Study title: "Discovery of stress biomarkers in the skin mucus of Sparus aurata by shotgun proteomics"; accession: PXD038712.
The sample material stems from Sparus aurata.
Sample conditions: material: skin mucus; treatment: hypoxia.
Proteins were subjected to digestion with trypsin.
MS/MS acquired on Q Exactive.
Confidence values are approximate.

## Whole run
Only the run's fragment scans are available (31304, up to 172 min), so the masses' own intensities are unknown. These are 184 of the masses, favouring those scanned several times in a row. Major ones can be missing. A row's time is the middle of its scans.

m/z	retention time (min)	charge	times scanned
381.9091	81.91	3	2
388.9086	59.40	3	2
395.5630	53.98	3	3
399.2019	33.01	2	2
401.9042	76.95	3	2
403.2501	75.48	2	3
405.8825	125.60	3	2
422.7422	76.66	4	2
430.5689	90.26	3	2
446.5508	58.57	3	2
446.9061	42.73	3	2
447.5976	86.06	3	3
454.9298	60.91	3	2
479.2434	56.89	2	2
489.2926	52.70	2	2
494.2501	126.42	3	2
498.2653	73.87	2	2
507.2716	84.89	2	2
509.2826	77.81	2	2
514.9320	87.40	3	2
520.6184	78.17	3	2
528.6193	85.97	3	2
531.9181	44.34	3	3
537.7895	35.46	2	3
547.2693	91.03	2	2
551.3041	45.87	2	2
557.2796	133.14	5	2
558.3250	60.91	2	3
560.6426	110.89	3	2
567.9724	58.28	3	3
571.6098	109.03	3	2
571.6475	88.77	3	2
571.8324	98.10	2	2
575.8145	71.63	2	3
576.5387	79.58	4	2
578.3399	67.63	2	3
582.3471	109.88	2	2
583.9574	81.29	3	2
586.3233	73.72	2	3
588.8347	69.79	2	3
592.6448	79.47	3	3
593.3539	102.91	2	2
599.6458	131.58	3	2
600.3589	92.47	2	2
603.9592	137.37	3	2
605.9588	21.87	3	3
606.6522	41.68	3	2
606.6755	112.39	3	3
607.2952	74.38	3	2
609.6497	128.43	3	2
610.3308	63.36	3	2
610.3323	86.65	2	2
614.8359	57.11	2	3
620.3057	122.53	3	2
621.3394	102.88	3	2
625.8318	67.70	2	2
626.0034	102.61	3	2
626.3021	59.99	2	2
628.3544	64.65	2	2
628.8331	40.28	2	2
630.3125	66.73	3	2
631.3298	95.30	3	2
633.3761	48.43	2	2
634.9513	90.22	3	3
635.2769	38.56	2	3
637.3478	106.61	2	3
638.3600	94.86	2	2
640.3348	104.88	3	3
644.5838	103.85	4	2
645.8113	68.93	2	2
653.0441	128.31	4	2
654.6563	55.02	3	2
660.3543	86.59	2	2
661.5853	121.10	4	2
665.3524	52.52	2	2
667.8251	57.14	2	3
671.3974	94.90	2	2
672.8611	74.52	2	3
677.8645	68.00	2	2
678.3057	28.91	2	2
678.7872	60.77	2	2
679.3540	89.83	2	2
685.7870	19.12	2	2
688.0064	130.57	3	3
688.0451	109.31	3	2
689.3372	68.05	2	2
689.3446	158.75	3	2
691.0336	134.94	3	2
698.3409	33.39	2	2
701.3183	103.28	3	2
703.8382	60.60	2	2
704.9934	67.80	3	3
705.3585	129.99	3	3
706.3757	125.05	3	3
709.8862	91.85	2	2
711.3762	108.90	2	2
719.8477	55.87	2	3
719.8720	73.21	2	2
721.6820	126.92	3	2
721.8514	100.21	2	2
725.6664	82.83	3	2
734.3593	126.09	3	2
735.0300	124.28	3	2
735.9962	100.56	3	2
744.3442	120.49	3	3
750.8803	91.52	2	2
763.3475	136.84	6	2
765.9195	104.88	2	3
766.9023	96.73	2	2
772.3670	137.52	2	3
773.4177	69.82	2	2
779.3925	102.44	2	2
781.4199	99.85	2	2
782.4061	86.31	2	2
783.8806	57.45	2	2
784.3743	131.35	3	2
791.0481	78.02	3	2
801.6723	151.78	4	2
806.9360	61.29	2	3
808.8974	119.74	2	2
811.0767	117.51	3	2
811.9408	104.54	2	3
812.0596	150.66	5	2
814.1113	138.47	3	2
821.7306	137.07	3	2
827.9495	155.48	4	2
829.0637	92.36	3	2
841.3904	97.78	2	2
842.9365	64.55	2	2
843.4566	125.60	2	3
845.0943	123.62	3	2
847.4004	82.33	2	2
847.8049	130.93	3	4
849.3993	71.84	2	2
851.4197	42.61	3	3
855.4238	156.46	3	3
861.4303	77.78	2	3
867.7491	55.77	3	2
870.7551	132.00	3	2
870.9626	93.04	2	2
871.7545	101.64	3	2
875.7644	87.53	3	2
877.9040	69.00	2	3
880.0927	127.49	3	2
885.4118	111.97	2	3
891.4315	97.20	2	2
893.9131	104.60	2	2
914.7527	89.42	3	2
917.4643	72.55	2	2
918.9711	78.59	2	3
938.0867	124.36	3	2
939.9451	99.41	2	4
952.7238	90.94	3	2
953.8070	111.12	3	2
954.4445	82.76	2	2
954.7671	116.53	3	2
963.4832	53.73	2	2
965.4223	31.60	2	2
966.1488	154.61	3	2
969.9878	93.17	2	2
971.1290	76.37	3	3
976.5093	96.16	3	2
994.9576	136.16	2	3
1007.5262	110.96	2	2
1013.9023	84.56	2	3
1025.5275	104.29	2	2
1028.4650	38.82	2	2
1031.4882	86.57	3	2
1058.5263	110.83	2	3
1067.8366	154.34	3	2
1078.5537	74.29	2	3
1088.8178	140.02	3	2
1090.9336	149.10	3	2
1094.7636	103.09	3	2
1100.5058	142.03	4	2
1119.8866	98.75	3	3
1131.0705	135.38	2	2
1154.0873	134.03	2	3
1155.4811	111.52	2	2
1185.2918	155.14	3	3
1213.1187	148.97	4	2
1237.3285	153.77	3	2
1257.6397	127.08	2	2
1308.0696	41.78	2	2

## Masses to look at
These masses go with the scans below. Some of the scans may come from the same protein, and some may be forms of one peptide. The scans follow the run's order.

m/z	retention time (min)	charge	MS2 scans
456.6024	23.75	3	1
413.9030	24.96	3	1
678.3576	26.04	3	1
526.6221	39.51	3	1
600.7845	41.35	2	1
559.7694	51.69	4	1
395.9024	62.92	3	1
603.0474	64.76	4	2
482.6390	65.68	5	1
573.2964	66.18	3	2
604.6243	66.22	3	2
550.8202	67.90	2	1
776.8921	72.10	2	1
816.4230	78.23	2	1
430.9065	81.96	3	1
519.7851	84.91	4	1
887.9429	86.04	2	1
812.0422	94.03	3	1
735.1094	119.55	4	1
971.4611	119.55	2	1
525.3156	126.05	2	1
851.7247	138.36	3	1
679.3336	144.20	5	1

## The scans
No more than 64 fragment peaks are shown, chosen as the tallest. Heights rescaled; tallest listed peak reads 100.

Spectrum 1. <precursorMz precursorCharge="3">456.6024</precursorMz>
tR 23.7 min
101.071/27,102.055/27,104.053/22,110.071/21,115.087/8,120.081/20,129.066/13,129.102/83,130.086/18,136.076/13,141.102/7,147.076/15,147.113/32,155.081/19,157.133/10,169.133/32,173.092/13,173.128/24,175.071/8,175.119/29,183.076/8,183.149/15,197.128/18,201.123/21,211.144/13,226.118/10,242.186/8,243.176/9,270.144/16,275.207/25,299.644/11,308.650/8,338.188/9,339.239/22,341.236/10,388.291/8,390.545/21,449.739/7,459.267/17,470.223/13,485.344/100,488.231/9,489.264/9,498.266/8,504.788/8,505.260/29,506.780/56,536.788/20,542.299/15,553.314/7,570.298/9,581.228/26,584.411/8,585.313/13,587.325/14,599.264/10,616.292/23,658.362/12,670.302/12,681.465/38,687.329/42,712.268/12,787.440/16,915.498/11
Ions assigned:
147.113  y1
275.207  y2
388.291  y3
485.344  y4
243.176  y4++
584.411  y5
681.465  y6
341.236  y6++
488.231  b4
616.292  b5
308.650  b5++
687.329  b6
129.102  y1-H2O
130.086  y1-NH3
470.223  b4-H2O
599.264  b5-NH3
299.644  b5-H2O++
670.302  b6-NH3
339.239  int. PLK
101.071  imm(Q)
102.055  imm(E)
Sequence: KEETQAPVPLKK
Assignment confidence: 99%
Protein: SERPINE1 mRNA binding protein 1a (SERBP1, A0A671W122)

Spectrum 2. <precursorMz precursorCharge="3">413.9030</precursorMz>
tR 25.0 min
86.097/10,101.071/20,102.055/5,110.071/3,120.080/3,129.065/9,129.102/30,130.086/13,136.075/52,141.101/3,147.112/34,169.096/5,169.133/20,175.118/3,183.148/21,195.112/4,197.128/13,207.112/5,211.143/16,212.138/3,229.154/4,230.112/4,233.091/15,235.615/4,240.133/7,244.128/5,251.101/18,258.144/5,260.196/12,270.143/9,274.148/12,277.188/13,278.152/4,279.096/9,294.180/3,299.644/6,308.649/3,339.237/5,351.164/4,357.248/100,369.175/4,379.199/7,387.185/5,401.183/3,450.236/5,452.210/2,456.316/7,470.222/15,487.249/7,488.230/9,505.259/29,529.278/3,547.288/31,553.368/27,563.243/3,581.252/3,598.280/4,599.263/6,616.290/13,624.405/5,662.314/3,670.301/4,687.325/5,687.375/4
Relative to scan 1, the neutral mass is about 128.10 Da lighter. Shared peaks include scan 1's b4, b5, b5++, b6 and y1. Shifted by that mass, divided by the ion's charge: that scan's y3 to 260.196 (y2 here), y4 to 357.248 (y3 here), y5 to 456.316 (y4 here), y6 to 553.368 (y5 here), y6++ to 277.188 (y5++ here).
Ions assigned:
147.112  y1
260.196  y2
357.248  y3
456.316  y4
553.368  y5
277.188  y5++
624.405  y6
258.144  b2
387.185  b3
488.230  b4
616.290  b5
308.649  b5++
687.325  b6
129.102  y1-H2O
130.086  y1-NH3
339.237  y3-H2O
240.133  b2-H2O
369.175  b3-H2O
470.222  b4-H2O
235.615  b4-H2O++
598.280  b5-H2O
599.263  b5-NH3
299.644  b5-H2O++
670.301  b6-NH3
141.101  int. AP-CO
169.096  int. AP
169.133  int. PV-CO
183.148  int. PL-CO
197.128  int. PV
211.143  int. PL
230.112  int. TQ
294.180  int. PVP
86.097  imm(L/I)
101.071  imm(Q)
102.055  imm(E)
Sequence: KEETQAPVPLK
Assignment confidence: 99%
Protein: SERPINE1 mRNA binding protein 1a (SERBP1, A0A671W122)
Likely also present: YDPATMK (2+, m/z 413.19): y2 278.152, b2 279.096, y3 379.199, y4 450.236, y5 547.288, y6 662.314

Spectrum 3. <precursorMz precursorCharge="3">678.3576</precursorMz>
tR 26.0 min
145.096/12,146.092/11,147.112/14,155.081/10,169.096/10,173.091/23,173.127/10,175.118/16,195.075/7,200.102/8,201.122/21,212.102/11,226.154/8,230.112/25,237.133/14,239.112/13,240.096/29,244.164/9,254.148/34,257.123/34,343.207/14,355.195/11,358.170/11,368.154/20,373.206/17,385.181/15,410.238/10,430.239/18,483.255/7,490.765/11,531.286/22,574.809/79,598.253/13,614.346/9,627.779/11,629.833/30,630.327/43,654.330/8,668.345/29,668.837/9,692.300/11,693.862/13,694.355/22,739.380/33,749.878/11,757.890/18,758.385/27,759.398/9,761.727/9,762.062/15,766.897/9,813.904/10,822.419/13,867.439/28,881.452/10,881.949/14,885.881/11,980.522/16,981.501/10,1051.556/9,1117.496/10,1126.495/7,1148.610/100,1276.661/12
Ions assigned:
175.118  y1
343.207  y3
430.239  y4
531.286  y5
668.345  y6
739.380  y7
867.439  y8
980.522  y9
490.765  y9++
1051.556  y10
1148.610  y11
574.809  y11++
1276.661  y12
766.897  y14++
881.452  y16++
981.501  y18++
173.091  b2
373.206  b4
629.833  y12-H2O++
630.327  y12-NH3++
693.862  y13-H2O++
694.355  y13-NH3++
757.890  y14-H2O++
758.385  y14-NH3++
822.419  y15-NH3++
155.081  b2-H2O
254.148  b3-H2O
355.195  b4-H2O
483.255  b5-H2O
145.096  a2
244.164  a3
169.096  int. PA
173.127  int. TV-CO
200.102  int. QA
201.122  int. TV
212.102  int. TQ-H2O
230.112  int. TQ
239.112  int. HT
257.123  int. QQ
358.170  int. TQQ
385.181  int. QQQ
410.238  int. QPAL
881.949  y16++ M+1
Sequence: ATVTQQQQPALQAHTSPAR
Assignment confidence: 99%
Protein: Filamin binding LIM protein 1 (FBLIM1, A0A671YM98)

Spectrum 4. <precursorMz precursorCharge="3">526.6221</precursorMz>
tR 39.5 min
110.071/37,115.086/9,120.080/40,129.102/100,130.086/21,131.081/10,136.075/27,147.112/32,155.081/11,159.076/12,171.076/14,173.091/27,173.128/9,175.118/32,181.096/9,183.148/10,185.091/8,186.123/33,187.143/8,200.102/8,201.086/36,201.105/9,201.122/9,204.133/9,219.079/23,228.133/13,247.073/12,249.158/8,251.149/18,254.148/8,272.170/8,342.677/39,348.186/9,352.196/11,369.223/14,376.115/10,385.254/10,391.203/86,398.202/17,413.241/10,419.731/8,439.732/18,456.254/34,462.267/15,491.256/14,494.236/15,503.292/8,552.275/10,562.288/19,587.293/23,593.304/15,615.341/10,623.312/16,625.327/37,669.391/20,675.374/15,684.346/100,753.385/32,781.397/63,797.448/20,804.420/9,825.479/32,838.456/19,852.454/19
Ions assigned:
175.118  y1
272.170  y2
369.223  y3
456.254  y4
587.293  y5
684.346  y6
342.677  y6++
781.397  y7
391.203  y7++
159.076  b2
249.158  b5++
669.391  b7
797.448  b8
352.196  y3-NH3
254.148  b3-H2O
131.081  a2
398.202  int. PTAQ
Sequence: ASLKPTAQPPMSPPR
Assignment confidence: 99%
Protein: Rho GTPase activating protein 1 (ARHGAP1, A0A671YF48)

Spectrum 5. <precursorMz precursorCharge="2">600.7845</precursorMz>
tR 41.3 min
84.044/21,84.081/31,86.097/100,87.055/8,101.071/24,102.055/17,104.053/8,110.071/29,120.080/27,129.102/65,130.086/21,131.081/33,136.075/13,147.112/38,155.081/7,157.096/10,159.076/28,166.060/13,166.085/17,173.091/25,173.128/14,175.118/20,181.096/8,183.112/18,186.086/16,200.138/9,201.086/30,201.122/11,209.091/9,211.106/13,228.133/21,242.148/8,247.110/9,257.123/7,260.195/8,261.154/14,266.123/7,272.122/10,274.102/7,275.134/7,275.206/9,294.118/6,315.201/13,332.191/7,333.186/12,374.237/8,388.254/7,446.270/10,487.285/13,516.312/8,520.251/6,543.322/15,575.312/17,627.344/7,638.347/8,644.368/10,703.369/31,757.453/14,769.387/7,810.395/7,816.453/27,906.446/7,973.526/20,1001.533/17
Ions assigned:
147.112  y1
261.154  y2
374.237  y3
638.347  y5
769.387  y6
159.076  b2
274.102  b3
129.102  y1-H2O
130.086  y1-NH3
131.081  a2
84.081  imm(K-NH3)
86.097  imm(L/I)
87.055  imm(N)
104.053  imm(M)
136.075  imm(Y)
Sequence: TGDGTMTYLNK
Assignment confidence: 99%
Protein: Grainyhead-like transcription factor 1 (GRHL1, A0A671YQB3)
Likely also present: LNSELQQQLK (2+, m/z 600.83): b2 228.133, y2 260.195, y3 388.254, y4 516.312, y5 644.368, y6 757.453, y8 973.526

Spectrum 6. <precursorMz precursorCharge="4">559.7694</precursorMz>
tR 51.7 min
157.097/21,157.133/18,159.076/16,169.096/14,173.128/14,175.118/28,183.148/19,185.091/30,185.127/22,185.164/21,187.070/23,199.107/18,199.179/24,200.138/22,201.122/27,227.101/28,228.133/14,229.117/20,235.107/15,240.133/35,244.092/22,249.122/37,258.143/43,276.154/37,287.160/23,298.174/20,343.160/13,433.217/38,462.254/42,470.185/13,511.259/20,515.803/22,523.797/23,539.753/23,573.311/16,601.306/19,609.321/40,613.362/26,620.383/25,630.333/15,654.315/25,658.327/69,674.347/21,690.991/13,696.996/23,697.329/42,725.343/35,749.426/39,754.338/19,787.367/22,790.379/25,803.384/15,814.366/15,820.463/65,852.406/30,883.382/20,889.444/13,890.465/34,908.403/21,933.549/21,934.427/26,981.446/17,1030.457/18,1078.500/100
Ions assigned:
276.154  y2
462.254  y4
609.321  y5
852.406  y8
981.446  y9
1078.500  y10
539.753  y10++
725.343  y14++
696.996  y20+++
433.217  b3
601.306  b5
658.327  b6
787.367  b7
1030.457  b10
814.366  b16++
258.143  y2-H2O
249.122  a2
573.311  a5
630.333  a6
159.076  int. GE-CO
169.096  int. PA
187.070  int. GE
199.107  int. PE-CO
201.122  int. VE-CO
227.101  int. PE
229.117  int. VE
235.107  int. FS
244.092  int. GEG
470.185  int. PEGGE
697.329  y20+++ M+1
Sequence: FERPAGEGGEKPEGGEFSVEK
Assignment confidence: 99%
Protein: SERPINE1 mRNA binding protein 1a (SERBP1, A0A671W122)

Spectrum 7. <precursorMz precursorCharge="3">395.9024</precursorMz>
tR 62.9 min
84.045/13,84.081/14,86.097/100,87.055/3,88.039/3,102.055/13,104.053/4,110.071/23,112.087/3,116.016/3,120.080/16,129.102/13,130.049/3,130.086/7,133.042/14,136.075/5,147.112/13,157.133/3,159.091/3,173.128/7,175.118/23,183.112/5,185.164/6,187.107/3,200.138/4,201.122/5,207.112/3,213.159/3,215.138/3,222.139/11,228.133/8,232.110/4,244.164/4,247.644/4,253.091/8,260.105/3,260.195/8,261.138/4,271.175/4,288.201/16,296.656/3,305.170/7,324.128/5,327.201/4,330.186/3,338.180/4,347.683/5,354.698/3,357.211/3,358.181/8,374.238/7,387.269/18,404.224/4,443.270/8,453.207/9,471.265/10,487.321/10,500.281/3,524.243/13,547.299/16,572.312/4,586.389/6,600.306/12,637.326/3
Ions assigned:
147.112  y1
260.195  y2
374.238  y3
487.321  y4
244.164  y4++
586.389  y5
358.181  b4
471.265  b5
600.306  b6
129.102  y1-H2O
130.086  y1-NH3
357.211  y3-NH3
330.186  a4
443.270  a5
572.312  a6
327.201  int. VLN
84.045  imm(E-H2O)
84.081  imm(K-NH3)
86.097  imm(L/I)
87.055  imm(N)
102.055  imm(E)
112.087  imm(R-NH3)
Sequence: GRGSLEVLNLK
Assignment confidence: 99%
Protein: Ribosome maturation protein SBDS (SBDS, A0A671WH79)

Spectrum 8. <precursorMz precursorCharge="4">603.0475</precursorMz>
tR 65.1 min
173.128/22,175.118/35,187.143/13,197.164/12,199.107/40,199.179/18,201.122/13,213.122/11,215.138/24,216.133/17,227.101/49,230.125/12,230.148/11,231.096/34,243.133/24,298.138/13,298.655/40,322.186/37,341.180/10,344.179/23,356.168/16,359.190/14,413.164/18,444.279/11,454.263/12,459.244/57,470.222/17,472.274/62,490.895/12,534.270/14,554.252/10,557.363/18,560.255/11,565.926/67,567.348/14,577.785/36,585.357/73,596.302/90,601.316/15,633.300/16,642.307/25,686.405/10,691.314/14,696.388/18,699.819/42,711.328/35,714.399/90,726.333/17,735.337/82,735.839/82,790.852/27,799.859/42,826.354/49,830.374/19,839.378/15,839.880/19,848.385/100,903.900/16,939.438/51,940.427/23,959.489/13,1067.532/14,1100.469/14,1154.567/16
Ions assigned:
175.118  y1
322.186  y2
459.244  y3
230.125  y3++
596.302  y4
298.655  y4++
711.328  y5
356.168  y5++
826.354  y6
939.438  y7
470.222  y7++
1067.532  y8
534.270  y8++
1154.567  y9
577.785  y9++
642.307  y10++
699.819  y11++
735.337  y12++
799.859  y13++
848.385  y14++
565.926  y14+++
230.148  b2
359.190  b3
472.274  b4
585.357  b5
714.399  b6
633.300  y10-H2O++
726.333  y12-H2O++
790.852  y13-H2O++
839.378  y14-H2O++
903.900  y15-H2O++
213.122  b2-NH3
341.180  b3-H2O
454.263  b4-H2O
567.348  b5-H2O
696.388  b6-H2O
444.279  a4
557.363  a5
686.405  a6
199.107  int. EP-CO
215.138  int. EL-CO
216.133  int. SK
227.101  int. EP
231.096  int. TE
243.133  int. EL
298.138  int. PEA
344.179  int. TEL
413.164  int. PEAD
735.839  y12++ M+1
839.880  y14-H2O++ M+1
Sequence: KTELIEPEADESKLDDHHFR
Assignment confidence: 99%
Protein: SERPINE1 mRNA binding protein 1a (SERBP1, A0A671W122)

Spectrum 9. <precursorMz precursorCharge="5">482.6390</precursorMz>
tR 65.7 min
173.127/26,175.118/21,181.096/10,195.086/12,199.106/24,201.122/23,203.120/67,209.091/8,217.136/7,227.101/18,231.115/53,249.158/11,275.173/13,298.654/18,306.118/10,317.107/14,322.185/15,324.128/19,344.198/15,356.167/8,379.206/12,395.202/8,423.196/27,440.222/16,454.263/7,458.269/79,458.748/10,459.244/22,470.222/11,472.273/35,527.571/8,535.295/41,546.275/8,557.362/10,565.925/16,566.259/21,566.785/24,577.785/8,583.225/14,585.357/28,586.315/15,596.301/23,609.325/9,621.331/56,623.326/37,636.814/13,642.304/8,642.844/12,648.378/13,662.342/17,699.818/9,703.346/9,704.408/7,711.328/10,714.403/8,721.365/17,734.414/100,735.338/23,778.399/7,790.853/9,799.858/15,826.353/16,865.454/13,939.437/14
Same neutral mass as scan 8, in a different charge state. Recurring here: scan 8's y7, y7++, y9++, y10++, y11++, y12++, y13++ and y14+++.
Ions assigned:
175.118  y1
322.185  y2
459.244  y3
596.301  y4
298.654  y4++
711.328  y5
356.167  y5++
826.353  y6
939.437  y7
470.222  y7++
577.785  y9++
642.304  y10++
699.818  y11++
735.338  y12++
799.858  y13++
565.925  y14+++
472.273  b4
585.357  b5
714.403  b6
790.853  y13-H2O++
454.263  b4-H2O
557.362  a5
566.259  y14+++ M+1
Sequence: KTELIEPEADESKLDDHHFR
Assignment confidence: 99%
Protein: SERPINE1 mRNA binding protein 1a (SERBP1, A0A671W122)

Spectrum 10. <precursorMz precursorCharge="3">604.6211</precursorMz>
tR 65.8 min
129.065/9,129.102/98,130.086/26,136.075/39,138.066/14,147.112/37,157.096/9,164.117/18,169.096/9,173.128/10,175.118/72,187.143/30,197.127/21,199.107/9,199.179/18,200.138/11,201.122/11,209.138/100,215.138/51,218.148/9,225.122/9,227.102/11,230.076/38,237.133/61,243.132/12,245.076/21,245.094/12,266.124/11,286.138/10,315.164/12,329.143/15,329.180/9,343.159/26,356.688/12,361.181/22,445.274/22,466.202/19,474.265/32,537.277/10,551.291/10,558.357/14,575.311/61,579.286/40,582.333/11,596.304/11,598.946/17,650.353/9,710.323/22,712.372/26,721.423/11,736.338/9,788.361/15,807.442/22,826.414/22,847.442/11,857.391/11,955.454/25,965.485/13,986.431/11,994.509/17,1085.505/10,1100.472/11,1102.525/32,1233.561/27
Ions assigned:
175.118  y1
361.181  y3
474.265  y4
575.311  y5
712.372  y6
356.688  y6++
826.414  y7
955.454  y8
1102.525  y9
1233.561  y10
788.361  y13++
237.133  b2
466.202  b4
579.286  b5
710.323  b6
857.391  b7
986.431  b8
1100.472  b9
1085.505  y9-NH3
209.138  a2
551.291  a5
598.946  precursor-NH3+++
187.143  int. TI-CO
197.127  int. TI-H2O
215.138  int. TI
230.076  int. DN
329.143  int. VDN
343.159  int. DNI
Sequence: HVDNIMFENHTIADR
Assignment confidence: 99%
Protein: Nuclear protein localization protein 4 homolog (NPLOC4, A0A671XHQ0)

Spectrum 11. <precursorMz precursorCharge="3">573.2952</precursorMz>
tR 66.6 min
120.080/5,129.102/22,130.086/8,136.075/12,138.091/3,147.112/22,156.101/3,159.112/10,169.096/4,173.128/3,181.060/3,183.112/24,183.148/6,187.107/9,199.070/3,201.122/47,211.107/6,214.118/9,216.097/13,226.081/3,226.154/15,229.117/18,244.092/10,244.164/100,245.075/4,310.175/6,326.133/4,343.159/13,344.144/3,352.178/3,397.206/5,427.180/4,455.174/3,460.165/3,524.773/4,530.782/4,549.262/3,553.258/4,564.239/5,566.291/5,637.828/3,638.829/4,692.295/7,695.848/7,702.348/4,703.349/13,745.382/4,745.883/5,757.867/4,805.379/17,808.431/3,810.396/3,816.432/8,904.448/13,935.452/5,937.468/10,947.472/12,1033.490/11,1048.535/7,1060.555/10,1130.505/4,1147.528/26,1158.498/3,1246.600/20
Ions assigned:
147.112  y1
310.175  y2
566.291  y4
703.349  y5
352.178  y5++
816.432  y6
947.472  y7
1060.555  y8
530.782  y8++
637.828  y10++
702.348  y11++
187.107  b2
129.102  y1-H2O
130.086  y1-NH3
211.107  y3-NH3++
549.262  y4-NH3
757.867  y12-NH3++
169.096  b2-H2O
427.180  b4-NH3
159.112  a2
326.133  int. EDV-H2O
344.144  int. EDV
460.165  int. SQED
136.075  imm(Y)
Sequence: VSQEDVLMLHQQYK
Assignment confidence: 90%
Protein: Proteasome subunit beta (PSMB5, A0A671X116)

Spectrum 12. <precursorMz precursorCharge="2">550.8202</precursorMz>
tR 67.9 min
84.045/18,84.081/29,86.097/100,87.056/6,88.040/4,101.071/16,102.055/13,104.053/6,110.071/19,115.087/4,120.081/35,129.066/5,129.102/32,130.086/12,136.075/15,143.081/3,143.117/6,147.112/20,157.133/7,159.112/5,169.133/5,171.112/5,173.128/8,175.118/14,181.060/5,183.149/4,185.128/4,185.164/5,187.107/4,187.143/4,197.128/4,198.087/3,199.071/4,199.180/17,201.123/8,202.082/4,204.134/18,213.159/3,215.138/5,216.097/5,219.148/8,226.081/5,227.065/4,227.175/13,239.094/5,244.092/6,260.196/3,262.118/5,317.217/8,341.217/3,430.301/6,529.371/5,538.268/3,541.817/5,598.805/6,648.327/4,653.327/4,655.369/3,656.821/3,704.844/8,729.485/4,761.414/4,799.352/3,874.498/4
Ions assigned:
147.112  y1
204.134  y2
317.217  y3
430.301  y4
529.371  y5
729.485  y7
244.092  b2
129.102  y1-H2O
130.086  y1-NH3
187.107  y2-NH3
226.081  b2-H2O
227.065  b2-NH3
653.327  b6-H2O
101.071  a1
216.097  a2
541.817  precursor-H2O++
84.045  imm(Q-NH3)
84.081  imm(K-NH3)
86.097  imm(L/I)
88.040  imm(D)
Sequence: QDQSIVLLGK
Assignment confidence: 99%
Protein: Myosin XVIIIA (MYO18A, A0A671WV74)

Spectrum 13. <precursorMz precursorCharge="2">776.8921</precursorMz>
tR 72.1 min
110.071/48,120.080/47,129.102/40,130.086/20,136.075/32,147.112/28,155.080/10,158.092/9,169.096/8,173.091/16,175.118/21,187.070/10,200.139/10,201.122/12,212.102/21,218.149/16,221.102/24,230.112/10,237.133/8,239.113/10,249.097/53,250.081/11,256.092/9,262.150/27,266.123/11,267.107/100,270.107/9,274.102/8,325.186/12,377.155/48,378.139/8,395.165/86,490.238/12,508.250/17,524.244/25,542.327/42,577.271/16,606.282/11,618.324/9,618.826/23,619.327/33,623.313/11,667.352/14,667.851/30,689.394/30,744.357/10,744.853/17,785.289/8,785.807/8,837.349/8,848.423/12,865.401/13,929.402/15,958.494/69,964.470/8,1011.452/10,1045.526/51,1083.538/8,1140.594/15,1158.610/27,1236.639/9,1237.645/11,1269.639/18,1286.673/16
Ions assigned:
147.112  y1
218.149  y2
542.327  y5
689.394  y6
958.494  y9
1045.526  y10
1158.610  y11
1286.673  y12
267.107  b2
395.165  b3
508.250  b4
1011.452  b9
129.102  y1-H2O
130.086  y1-NH3
200.139  y2-H2O
201.122  y2-NH3
1140.594  y11-H2O
1269.639  y12-NH3
249.097  b2-H2O
377.155  b3-H2O
378.139  b3-NH3
490.238  b4-H2O
577.271  b5-H2O
239.113  a2
155.080  int. PG
212.102  int. PN
266.123  int. HQ
270.107  int. PGD
325.186  int. PNL
110.071  imm(H)
120.080  imm(F)
Sequence: EHQISPGDFPNLAK
Assignment confidence: 99%
Protein: EH domain-containing protein 1 (EHD1, A0A671WGY5)

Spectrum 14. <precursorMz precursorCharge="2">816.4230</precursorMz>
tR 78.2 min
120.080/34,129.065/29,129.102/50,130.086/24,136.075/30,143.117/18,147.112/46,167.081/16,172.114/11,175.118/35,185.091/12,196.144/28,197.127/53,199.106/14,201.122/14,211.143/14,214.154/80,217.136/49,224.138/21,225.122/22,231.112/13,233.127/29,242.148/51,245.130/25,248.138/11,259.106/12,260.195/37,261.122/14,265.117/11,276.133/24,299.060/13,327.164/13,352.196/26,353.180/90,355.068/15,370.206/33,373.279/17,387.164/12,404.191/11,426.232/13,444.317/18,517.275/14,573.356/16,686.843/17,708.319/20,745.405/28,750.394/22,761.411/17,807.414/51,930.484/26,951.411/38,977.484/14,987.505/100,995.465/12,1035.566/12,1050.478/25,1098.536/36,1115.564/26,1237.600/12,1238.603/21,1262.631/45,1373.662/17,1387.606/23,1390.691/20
Ions assigned:
147.112  y1
260.195  y2
373.279  y3
444.317  y4
573.356  y5
745.405  y7
930.484  y9
987.505  y10
1115.564  y11
1262.631  y12
1390.691  y13
242.148  b2
370.206  b3
517.275  b4
129.102  y1-H2O
130.086  y1-NH3
1098.536  y11-NH3
1373.662  y13-NH3
686.843  y13-H2O++
224.138  b2-H2O
225.122  b2-NH3
352.196  b3-H2O
353.180  b3-NH3
214.154  a2
807.414  precursor-H2O++
248.138  int. QF-CO
276.133  int. QF
404.191  int. QFQ
120.080  imm(F)
Sequence: QIQFQGGQGDEAILK
Assignment confidence: 99%
Protein: Osteoclast-stimulating factor 1 (myo1eb, A0A671UE07)

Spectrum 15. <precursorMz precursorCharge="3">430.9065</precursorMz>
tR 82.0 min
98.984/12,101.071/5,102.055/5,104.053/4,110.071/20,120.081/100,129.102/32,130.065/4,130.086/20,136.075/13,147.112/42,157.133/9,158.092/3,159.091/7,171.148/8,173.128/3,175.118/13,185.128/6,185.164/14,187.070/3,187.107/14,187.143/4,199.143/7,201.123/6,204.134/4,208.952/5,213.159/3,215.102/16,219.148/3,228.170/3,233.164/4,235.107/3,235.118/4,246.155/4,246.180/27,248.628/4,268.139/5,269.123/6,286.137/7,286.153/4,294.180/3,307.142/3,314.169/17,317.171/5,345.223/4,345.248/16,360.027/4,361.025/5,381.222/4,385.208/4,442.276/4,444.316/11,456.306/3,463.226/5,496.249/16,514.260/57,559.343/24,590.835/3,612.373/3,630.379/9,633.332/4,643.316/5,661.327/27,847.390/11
Ions assigned:
147.112  y1
246.180  y2
345.248  y3
173.128  y3++
444.316  y4
559.343  y5
630.379  y6
286.153  b2
514.260  b4
661.327  b5
847.390  b7
129.102  y1-H2O
130.086  y1-NH3
228.170  y2-H2O
612.373  y6-H2O
268.139  b2-H2O
269.123  b2-NH3
381.222  b3-H2O
496.249  b4-H2O
248.628  b4-H2O++
643.316  b5-H2O
102.055  a1
633.332  a5
171.148  int. VV-CO
187.070  int. AD
187.107  int. DV-CO
199.143  int. VV
215.102  int. DV
286.137  int. ADV
314.169  int. DVV
385.208  int. ADVV
120.081  imm(F)
Sequence: ERIDFADVVVK
Assignment confidence: 99%
Protein: Osteoclast-stimulating factor 1 (myo1eb, A0A671UE07)

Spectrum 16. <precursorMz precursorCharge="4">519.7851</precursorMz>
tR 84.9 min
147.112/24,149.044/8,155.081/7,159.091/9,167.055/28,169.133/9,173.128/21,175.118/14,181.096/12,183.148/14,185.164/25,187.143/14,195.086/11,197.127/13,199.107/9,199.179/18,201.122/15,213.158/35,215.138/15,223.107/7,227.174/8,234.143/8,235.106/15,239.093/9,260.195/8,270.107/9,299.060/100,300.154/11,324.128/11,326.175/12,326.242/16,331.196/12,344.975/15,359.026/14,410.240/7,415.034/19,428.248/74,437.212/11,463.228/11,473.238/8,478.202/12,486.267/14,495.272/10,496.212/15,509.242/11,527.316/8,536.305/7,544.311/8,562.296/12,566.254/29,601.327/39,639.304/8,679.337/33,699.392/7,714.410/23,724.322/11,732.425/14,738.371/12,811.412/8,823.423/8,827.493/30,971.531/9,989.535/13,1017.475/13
Ions assigned:
147.112  y1
234.143  y2
331.196  y3
428.248  y4
527.316  y5
989.535  y9
495.272  y9++
699.392  y13++
300.154  b3
437.212  b4
566.254  b5
679.337  b6
410.240  y4-H2O
971.531  y9-H2O
486.267  y9-H2O++
215.138  a2
324.128  int. EGH
463.228  int. LPDH
562.296  int. PDHLV
Sequence: LEGHELPPTLPDHLVPPSK
Assignment confidence: 99%
Protein: EH domain-containing protein 1 (EHD1, A0A671WGY5)

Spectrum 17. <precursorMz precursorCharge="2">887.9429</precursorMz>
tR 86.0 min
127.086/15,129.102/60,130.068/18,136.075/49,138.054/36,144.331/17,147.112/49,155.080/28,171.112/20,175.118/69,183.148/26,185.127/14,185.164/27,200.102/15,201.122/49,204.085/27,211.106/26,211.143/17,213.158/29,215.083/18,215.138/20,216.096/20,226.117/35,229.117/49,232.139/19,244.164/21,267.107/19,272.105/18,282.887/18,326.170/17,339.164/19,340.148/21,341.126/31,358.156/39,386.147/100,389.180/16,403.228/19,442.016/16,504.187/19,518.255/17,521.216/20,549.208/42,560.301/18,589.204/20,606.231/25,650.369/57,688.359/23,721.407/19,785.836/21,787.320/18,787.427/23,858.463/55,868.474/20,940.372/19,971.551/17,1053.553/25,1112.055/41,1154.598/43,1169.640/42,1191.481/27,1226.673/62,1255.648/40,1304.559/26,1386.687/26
Ions assigned:
175.118  y1
232.139  y2
650.369  y6
721.407  y7
868.474  y8
1053.553  y10
1154.598  y11
1255.648  y12
1386.687  y13
155.080  b2
226.117  b3
389.180  b4
127.086  a2
136.075  imm(Y)
Sequence: GPAYMTTGQFAPHALGR
Assignment confidence: 90%
Protein: 5'-3' exoribonuclease (XRN2, A0A671WZZ8)

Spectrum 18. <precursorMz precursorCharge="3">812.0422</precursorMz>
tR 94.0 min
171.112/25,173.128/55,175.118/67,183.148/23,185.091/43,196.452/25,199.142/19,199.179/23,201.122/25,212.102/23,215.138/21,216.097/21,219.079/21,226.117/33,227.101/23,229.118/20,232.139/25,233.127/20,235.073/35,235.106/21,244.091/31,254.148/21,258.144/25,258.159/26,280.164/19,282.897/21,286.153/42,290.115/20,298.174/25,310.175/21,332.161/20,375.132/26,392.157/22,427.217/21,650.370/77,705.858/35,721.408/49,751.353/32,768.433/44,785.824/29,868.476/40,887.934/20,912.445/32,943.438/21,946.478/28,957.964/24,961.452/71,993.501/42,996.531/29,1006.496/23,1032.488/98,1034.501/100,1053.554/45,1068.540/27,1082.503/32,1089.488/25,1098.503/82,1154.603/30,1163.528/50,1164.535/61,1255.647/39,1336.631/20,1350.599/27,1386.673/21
Compared with scan 17, the neutral mass is about 659.23 Da heavier. The peaks in common include scan 17's y1, y2, y6, y7, y8, y10, y11 and y12.
Ions assigned:
175.118  y1
232.139  y2
650.370  y6
721.408  y7
868.476  y8
996.531  y9
1053.554  y10
1154.603  y11
1255.647  y12
Sequence: EDDQRGPAYM[+15.9949]TTGQFAPHALGR
Assignment confidence: 90%
Protein: a variant or close relative of 5'-3' exoribonuclease (XRN2, A0A671WZZ8)

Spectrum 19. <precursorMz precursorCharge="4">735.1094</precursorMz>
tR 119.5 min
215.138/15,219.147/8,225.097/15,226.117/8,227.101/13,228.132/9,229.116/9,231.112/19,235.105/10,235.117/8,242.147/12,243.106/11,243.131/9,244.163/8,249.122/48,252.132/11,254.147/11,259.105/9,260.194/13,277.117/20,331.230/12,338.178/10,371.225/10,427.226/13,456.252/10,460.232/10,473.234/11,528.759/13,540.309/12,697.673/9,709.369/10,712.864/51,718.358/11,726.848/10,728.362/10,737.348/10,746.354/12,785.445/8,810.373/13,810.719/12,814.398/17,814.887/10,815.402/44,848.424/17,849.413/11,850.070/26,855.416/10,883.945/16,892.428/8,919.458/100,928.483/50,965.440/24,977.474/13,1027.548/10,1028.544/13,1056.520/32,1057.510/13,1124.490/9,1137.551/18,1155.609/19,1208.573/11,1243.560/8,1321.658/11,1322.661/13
Ions assigned:
338.178  y2
919.458  y8
460.232  y8++
1056.520  y9
528.759  y9++
712.864  y13++
848.424  y16++
883.945  y17++
277.117  b2
1321.658  y24-H2O++
259.105  b2-H2O
473.234  b4-H2O
249.122  a2
228.132  int. AGV
243.106  int. NGA
Sequence: EFLTQNNHWAGVDPATVHPELNGAYR isolated at M+1
Assignment confidence: 85%
Protein: C-terminal binding protein 1 (CTBP1, A0A671YDC2)

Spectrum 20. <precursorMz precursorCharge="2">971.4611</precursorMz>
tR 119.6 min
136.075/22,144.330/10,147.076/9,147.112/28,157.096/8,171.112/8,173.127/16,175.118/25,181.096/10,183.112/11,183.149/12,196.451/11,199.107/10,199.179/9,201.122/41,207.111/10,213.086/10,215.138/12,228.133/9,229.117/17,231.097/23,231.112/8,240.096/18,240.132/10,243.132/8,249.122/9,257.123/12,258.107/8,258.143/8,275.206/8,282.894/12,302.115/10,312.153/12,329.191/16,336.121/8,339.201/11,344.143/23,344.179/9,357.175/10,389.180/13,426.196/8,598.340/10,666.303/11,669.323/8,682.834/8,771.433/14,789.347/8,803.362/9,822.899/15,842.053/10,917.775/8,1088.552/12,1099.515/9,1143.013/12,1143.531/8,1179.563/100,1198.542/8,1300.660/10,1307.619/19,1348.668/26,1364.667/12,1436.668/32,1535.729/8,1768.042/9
Ions assigned:
175.118  y1
666.303  y5
1179.563  y10
1307.619  y11
1436.668  y12
1535.729  y13
249.122  b2
231.112  b2-H2O
389.180  b4-H2O
240.132  int. ASV-H2O
258.143  int. ASV
357.175  int. VEQ
Sequence: FTASVEQPMTALTVC[+57.0215]MR
Assignment confidence: 90%
Protein: Pentraxin family member (LOC115570704, A0A671V938)

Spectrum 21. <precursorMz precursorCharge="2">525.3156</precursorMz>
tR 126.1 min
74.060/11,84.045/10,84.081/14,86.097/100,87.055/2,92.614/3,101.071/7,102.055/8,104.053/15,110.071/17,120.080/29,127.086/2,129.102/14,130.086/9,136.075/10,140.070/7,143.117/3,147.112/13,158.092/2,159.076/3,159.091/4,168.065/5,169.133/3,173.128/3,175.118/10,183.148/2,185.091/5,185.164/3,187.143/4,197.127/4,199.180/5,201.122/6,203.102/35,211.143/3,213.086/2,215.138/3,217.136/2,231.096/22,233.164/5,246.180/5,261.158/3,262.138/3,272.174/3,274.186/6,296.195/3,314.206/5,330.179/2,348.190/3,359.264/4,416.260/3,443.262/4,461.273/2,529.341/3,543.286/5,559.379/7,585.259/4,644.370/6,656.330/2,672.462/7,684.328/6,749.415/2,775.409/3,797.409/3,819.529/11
Ions assigned:
147.112  y1
246.180  y2
359.264  y3
559.379  y5
672.462  y6
819.529  y7
231.096  b2
129.102  y1-H2O
130.086  y1-NH3
213.086  b2-H2O
74.060  a1
203.102  a2
173.128  int. LS-CO
201.122  int. LS
233.164  int. FL-CO
261.158  int. FL
296.195  int. LSL-H2O
314.206  int. LSL
330.179  int. FLS-H2O
348.190  int. FLS
461.273  int. FLSL
84.045  imm(E-H2O)
84.081  imm(K-NH3)
86.097  imm(L/I)
102.055  imm(E)
120.080  imm(F)
Sequence: TEFLSLLVK
Assignment confidence: 99%
Protein: Osteoclast-stimulating factor 1 (myo1eb, A0A671UE07)

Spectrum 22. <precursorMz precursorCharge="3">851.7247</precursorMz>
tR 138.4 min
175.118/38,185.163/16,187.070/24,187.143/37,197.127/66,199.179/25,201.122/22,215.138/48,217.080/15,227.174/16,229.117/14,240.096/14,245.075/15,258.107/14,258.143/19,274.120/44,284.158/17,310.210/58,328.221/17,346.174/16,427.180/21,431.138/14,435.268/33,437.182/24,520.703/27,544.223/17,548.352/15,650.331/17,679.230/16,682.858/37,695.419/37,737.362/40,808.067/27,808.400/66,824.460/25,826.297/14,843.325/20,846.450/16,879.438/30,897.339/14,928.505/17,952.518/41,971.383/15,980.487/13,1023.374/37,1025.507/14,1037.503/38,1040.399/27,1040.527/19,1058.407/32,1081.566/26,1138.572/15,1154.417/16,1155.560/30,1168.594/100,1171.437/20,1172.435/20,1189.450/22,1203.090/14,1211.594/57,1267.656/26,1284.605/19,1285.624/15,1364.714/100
Ions assigned:
175.118  y1
435.268  y3
548.352  y4
695.419  y5
824.460  y6
952.518  y7
1081.566  y8
1168.594  y9
1267.656  y10
1364.714  y11
682.858  y11++
843.325  b7
971.383  b9
1058.407  b10
1189.450  b11
679.230  b6-NH3
826.297  b7-NH3
897.339  b8-NH3
1040.399  b10-H2O
520.703  b10-H2O++
1171.437  b11-H2O
1172.435  b11-NH3
284.158  int. PVS
Sequence: QGEHDEFAGSMPVSEQEFIFIR
Assignment confidence: 99%
Protein: 5'-3' exoribonuclease (XRN2, A0A671WZZ8)

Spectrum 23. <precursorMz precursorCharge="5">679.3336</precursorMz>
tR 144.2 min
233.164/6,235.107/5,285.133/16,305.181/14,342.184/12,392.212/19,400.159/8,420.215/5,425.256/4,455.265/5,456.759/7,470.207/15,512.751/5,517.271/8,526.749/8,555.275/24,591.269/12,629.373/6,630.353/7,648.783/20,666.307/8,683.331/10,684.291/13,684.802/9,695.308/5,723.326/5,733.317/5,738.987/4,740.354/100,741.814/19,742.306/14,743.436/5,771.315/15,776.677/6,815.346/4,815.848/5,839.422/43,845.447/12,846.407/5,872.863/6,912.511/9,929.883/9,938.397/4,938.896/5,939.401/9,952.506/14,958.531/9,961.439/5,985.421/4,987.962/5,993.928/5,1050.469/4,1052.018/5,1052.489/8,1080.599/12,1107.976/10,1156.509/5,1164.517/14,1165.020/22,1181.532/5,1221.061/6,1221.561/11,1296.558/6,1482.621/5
Ions assigned:
305.181  y3
392.212  y4
555.275  y5
683.331  y6
740.354  y7
839.422  y8
420.215  y8++
952.506  y9
285.133  b2
400.159  b3
684.291  b5
771.315  b6
939.401  b8
470.207  b8++
1052.489  b9
526.749  b9++
1181.532  b10
591.269  b10++
1296.558  b11
648.783  b11++
1482.621  b13
741.814  b13++
815.346  b14++
872.863  b15++
929.883  b16++
993.928  b17++
695.308  b18+++
1107.976  b19++
738.987  b19+++
1164.517  b20++
776.677  b20+++
1221.061  b21++
666.307  y6-NH3
723.326  y7-NH3
985.421  b17-NH3++
342.184  int. PML
455.265  int. PMLL
815.848  b14++ M+1
1165.020  b20++ M+1
1221.561  b21++ M+1
Sequence: FHDFHSPALEDADFDNKPMLLLVGQYSTGK
Assignment confidence: 99%
Protein: EH domain-containing protein 1 (EHD1, A0A671WGY5)

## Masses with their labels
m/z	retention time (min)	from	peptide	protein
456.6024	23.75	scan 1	KEETQAPVPLKK	SERBP1
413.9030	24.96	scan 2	KEETQAPVPLK	SERBP1
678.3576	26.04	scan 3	ATVTQQQQPALQAHTSPAR	FBLIM1
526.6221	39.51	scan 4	ASLKPTAQPPMSPPR	ARHGAP1
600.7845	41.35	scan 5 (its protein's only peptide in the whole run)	TGDGTMTYLNK	GRHL1 (rests on one peptide)
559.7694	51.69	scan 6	FERPAGEGGEKPEGGEFSVEK	SERBP1
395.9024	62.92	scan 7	GRGSLEVLNLK	SBDS
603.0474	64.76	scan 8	KTELIEPEADESKLDDHHFR	SERBP1
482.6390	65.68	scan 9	KTELIEPEADESKLDDHHFR	SERBP1
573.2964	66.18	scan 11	VSQEDVLMLHQQYK	PSMB5
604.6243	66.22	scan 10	HVDNIMFENHTIADR	NPLOC4
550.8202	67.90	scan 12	QDQSIVLLGK	MYO18A
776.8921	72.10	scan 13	EHQISPGDFPNLAK	EHD1
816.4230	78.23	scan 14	QIQFQGGQGDEAILK	myo1eb
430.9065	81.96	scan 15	ERIDFADVVVK	myo1eb
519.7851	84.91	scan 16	LEGHELPPTLPDHLVPPSK	EHD1
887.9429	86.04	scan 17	GPAYMTTGQFAPHALGR	XRN2
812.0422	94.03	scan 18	EDDQRGPAYM[+15.9949]TTGQFAPHALGR	a variant or close relative of XRN2
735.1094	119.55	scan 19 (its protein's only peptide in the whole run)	EFLTQNNHWAGVDPATVHPELNGAYR isolated at M+1	CTBP1 (rests on one peptide)
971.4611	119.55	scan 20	FTASVEQPMTALTVC[+57.0215]MR	Pentraxin family member (A0A671V938)
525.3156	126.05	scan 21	TEFLSLLVK	myo1eb
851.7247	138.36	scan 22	QGEHDEFAGSMPVSEQEFIFIR	XRN2
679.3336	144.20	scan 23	FHDFHSPALEDADFDNKPMLLLVGQYSTGK	EHD1

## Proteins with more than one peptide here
- Scans 1, 2, 6, 8 and 9: 4 peptides of SERPINE1 mRNA binding protein 1a (SERBP1, A0A671W122). These scans cover residues 73-84, 127-147 and 303-322 of its 406 residues.
- Scans 13, 16 and 23: 3 peptides of EH domain-containing protein 1 (EHD1, A0A671WGY5). These scans cover residues 37-66, 340-353 and 507-525 of its 532 residues.
- Scans 14, 15 and 21: 3 peptides of Osteoclast-stimulating factor 1 (myo1eb, A0A671UE07). These scans cover residues 760-770, 849-857 and 894-908 of its 1109 residues.
- Scans 17, 18 and 22: 3 peptides of 5'-3' exoribonuclease (XRN2, A0A671WZZ8) or of its close relatives.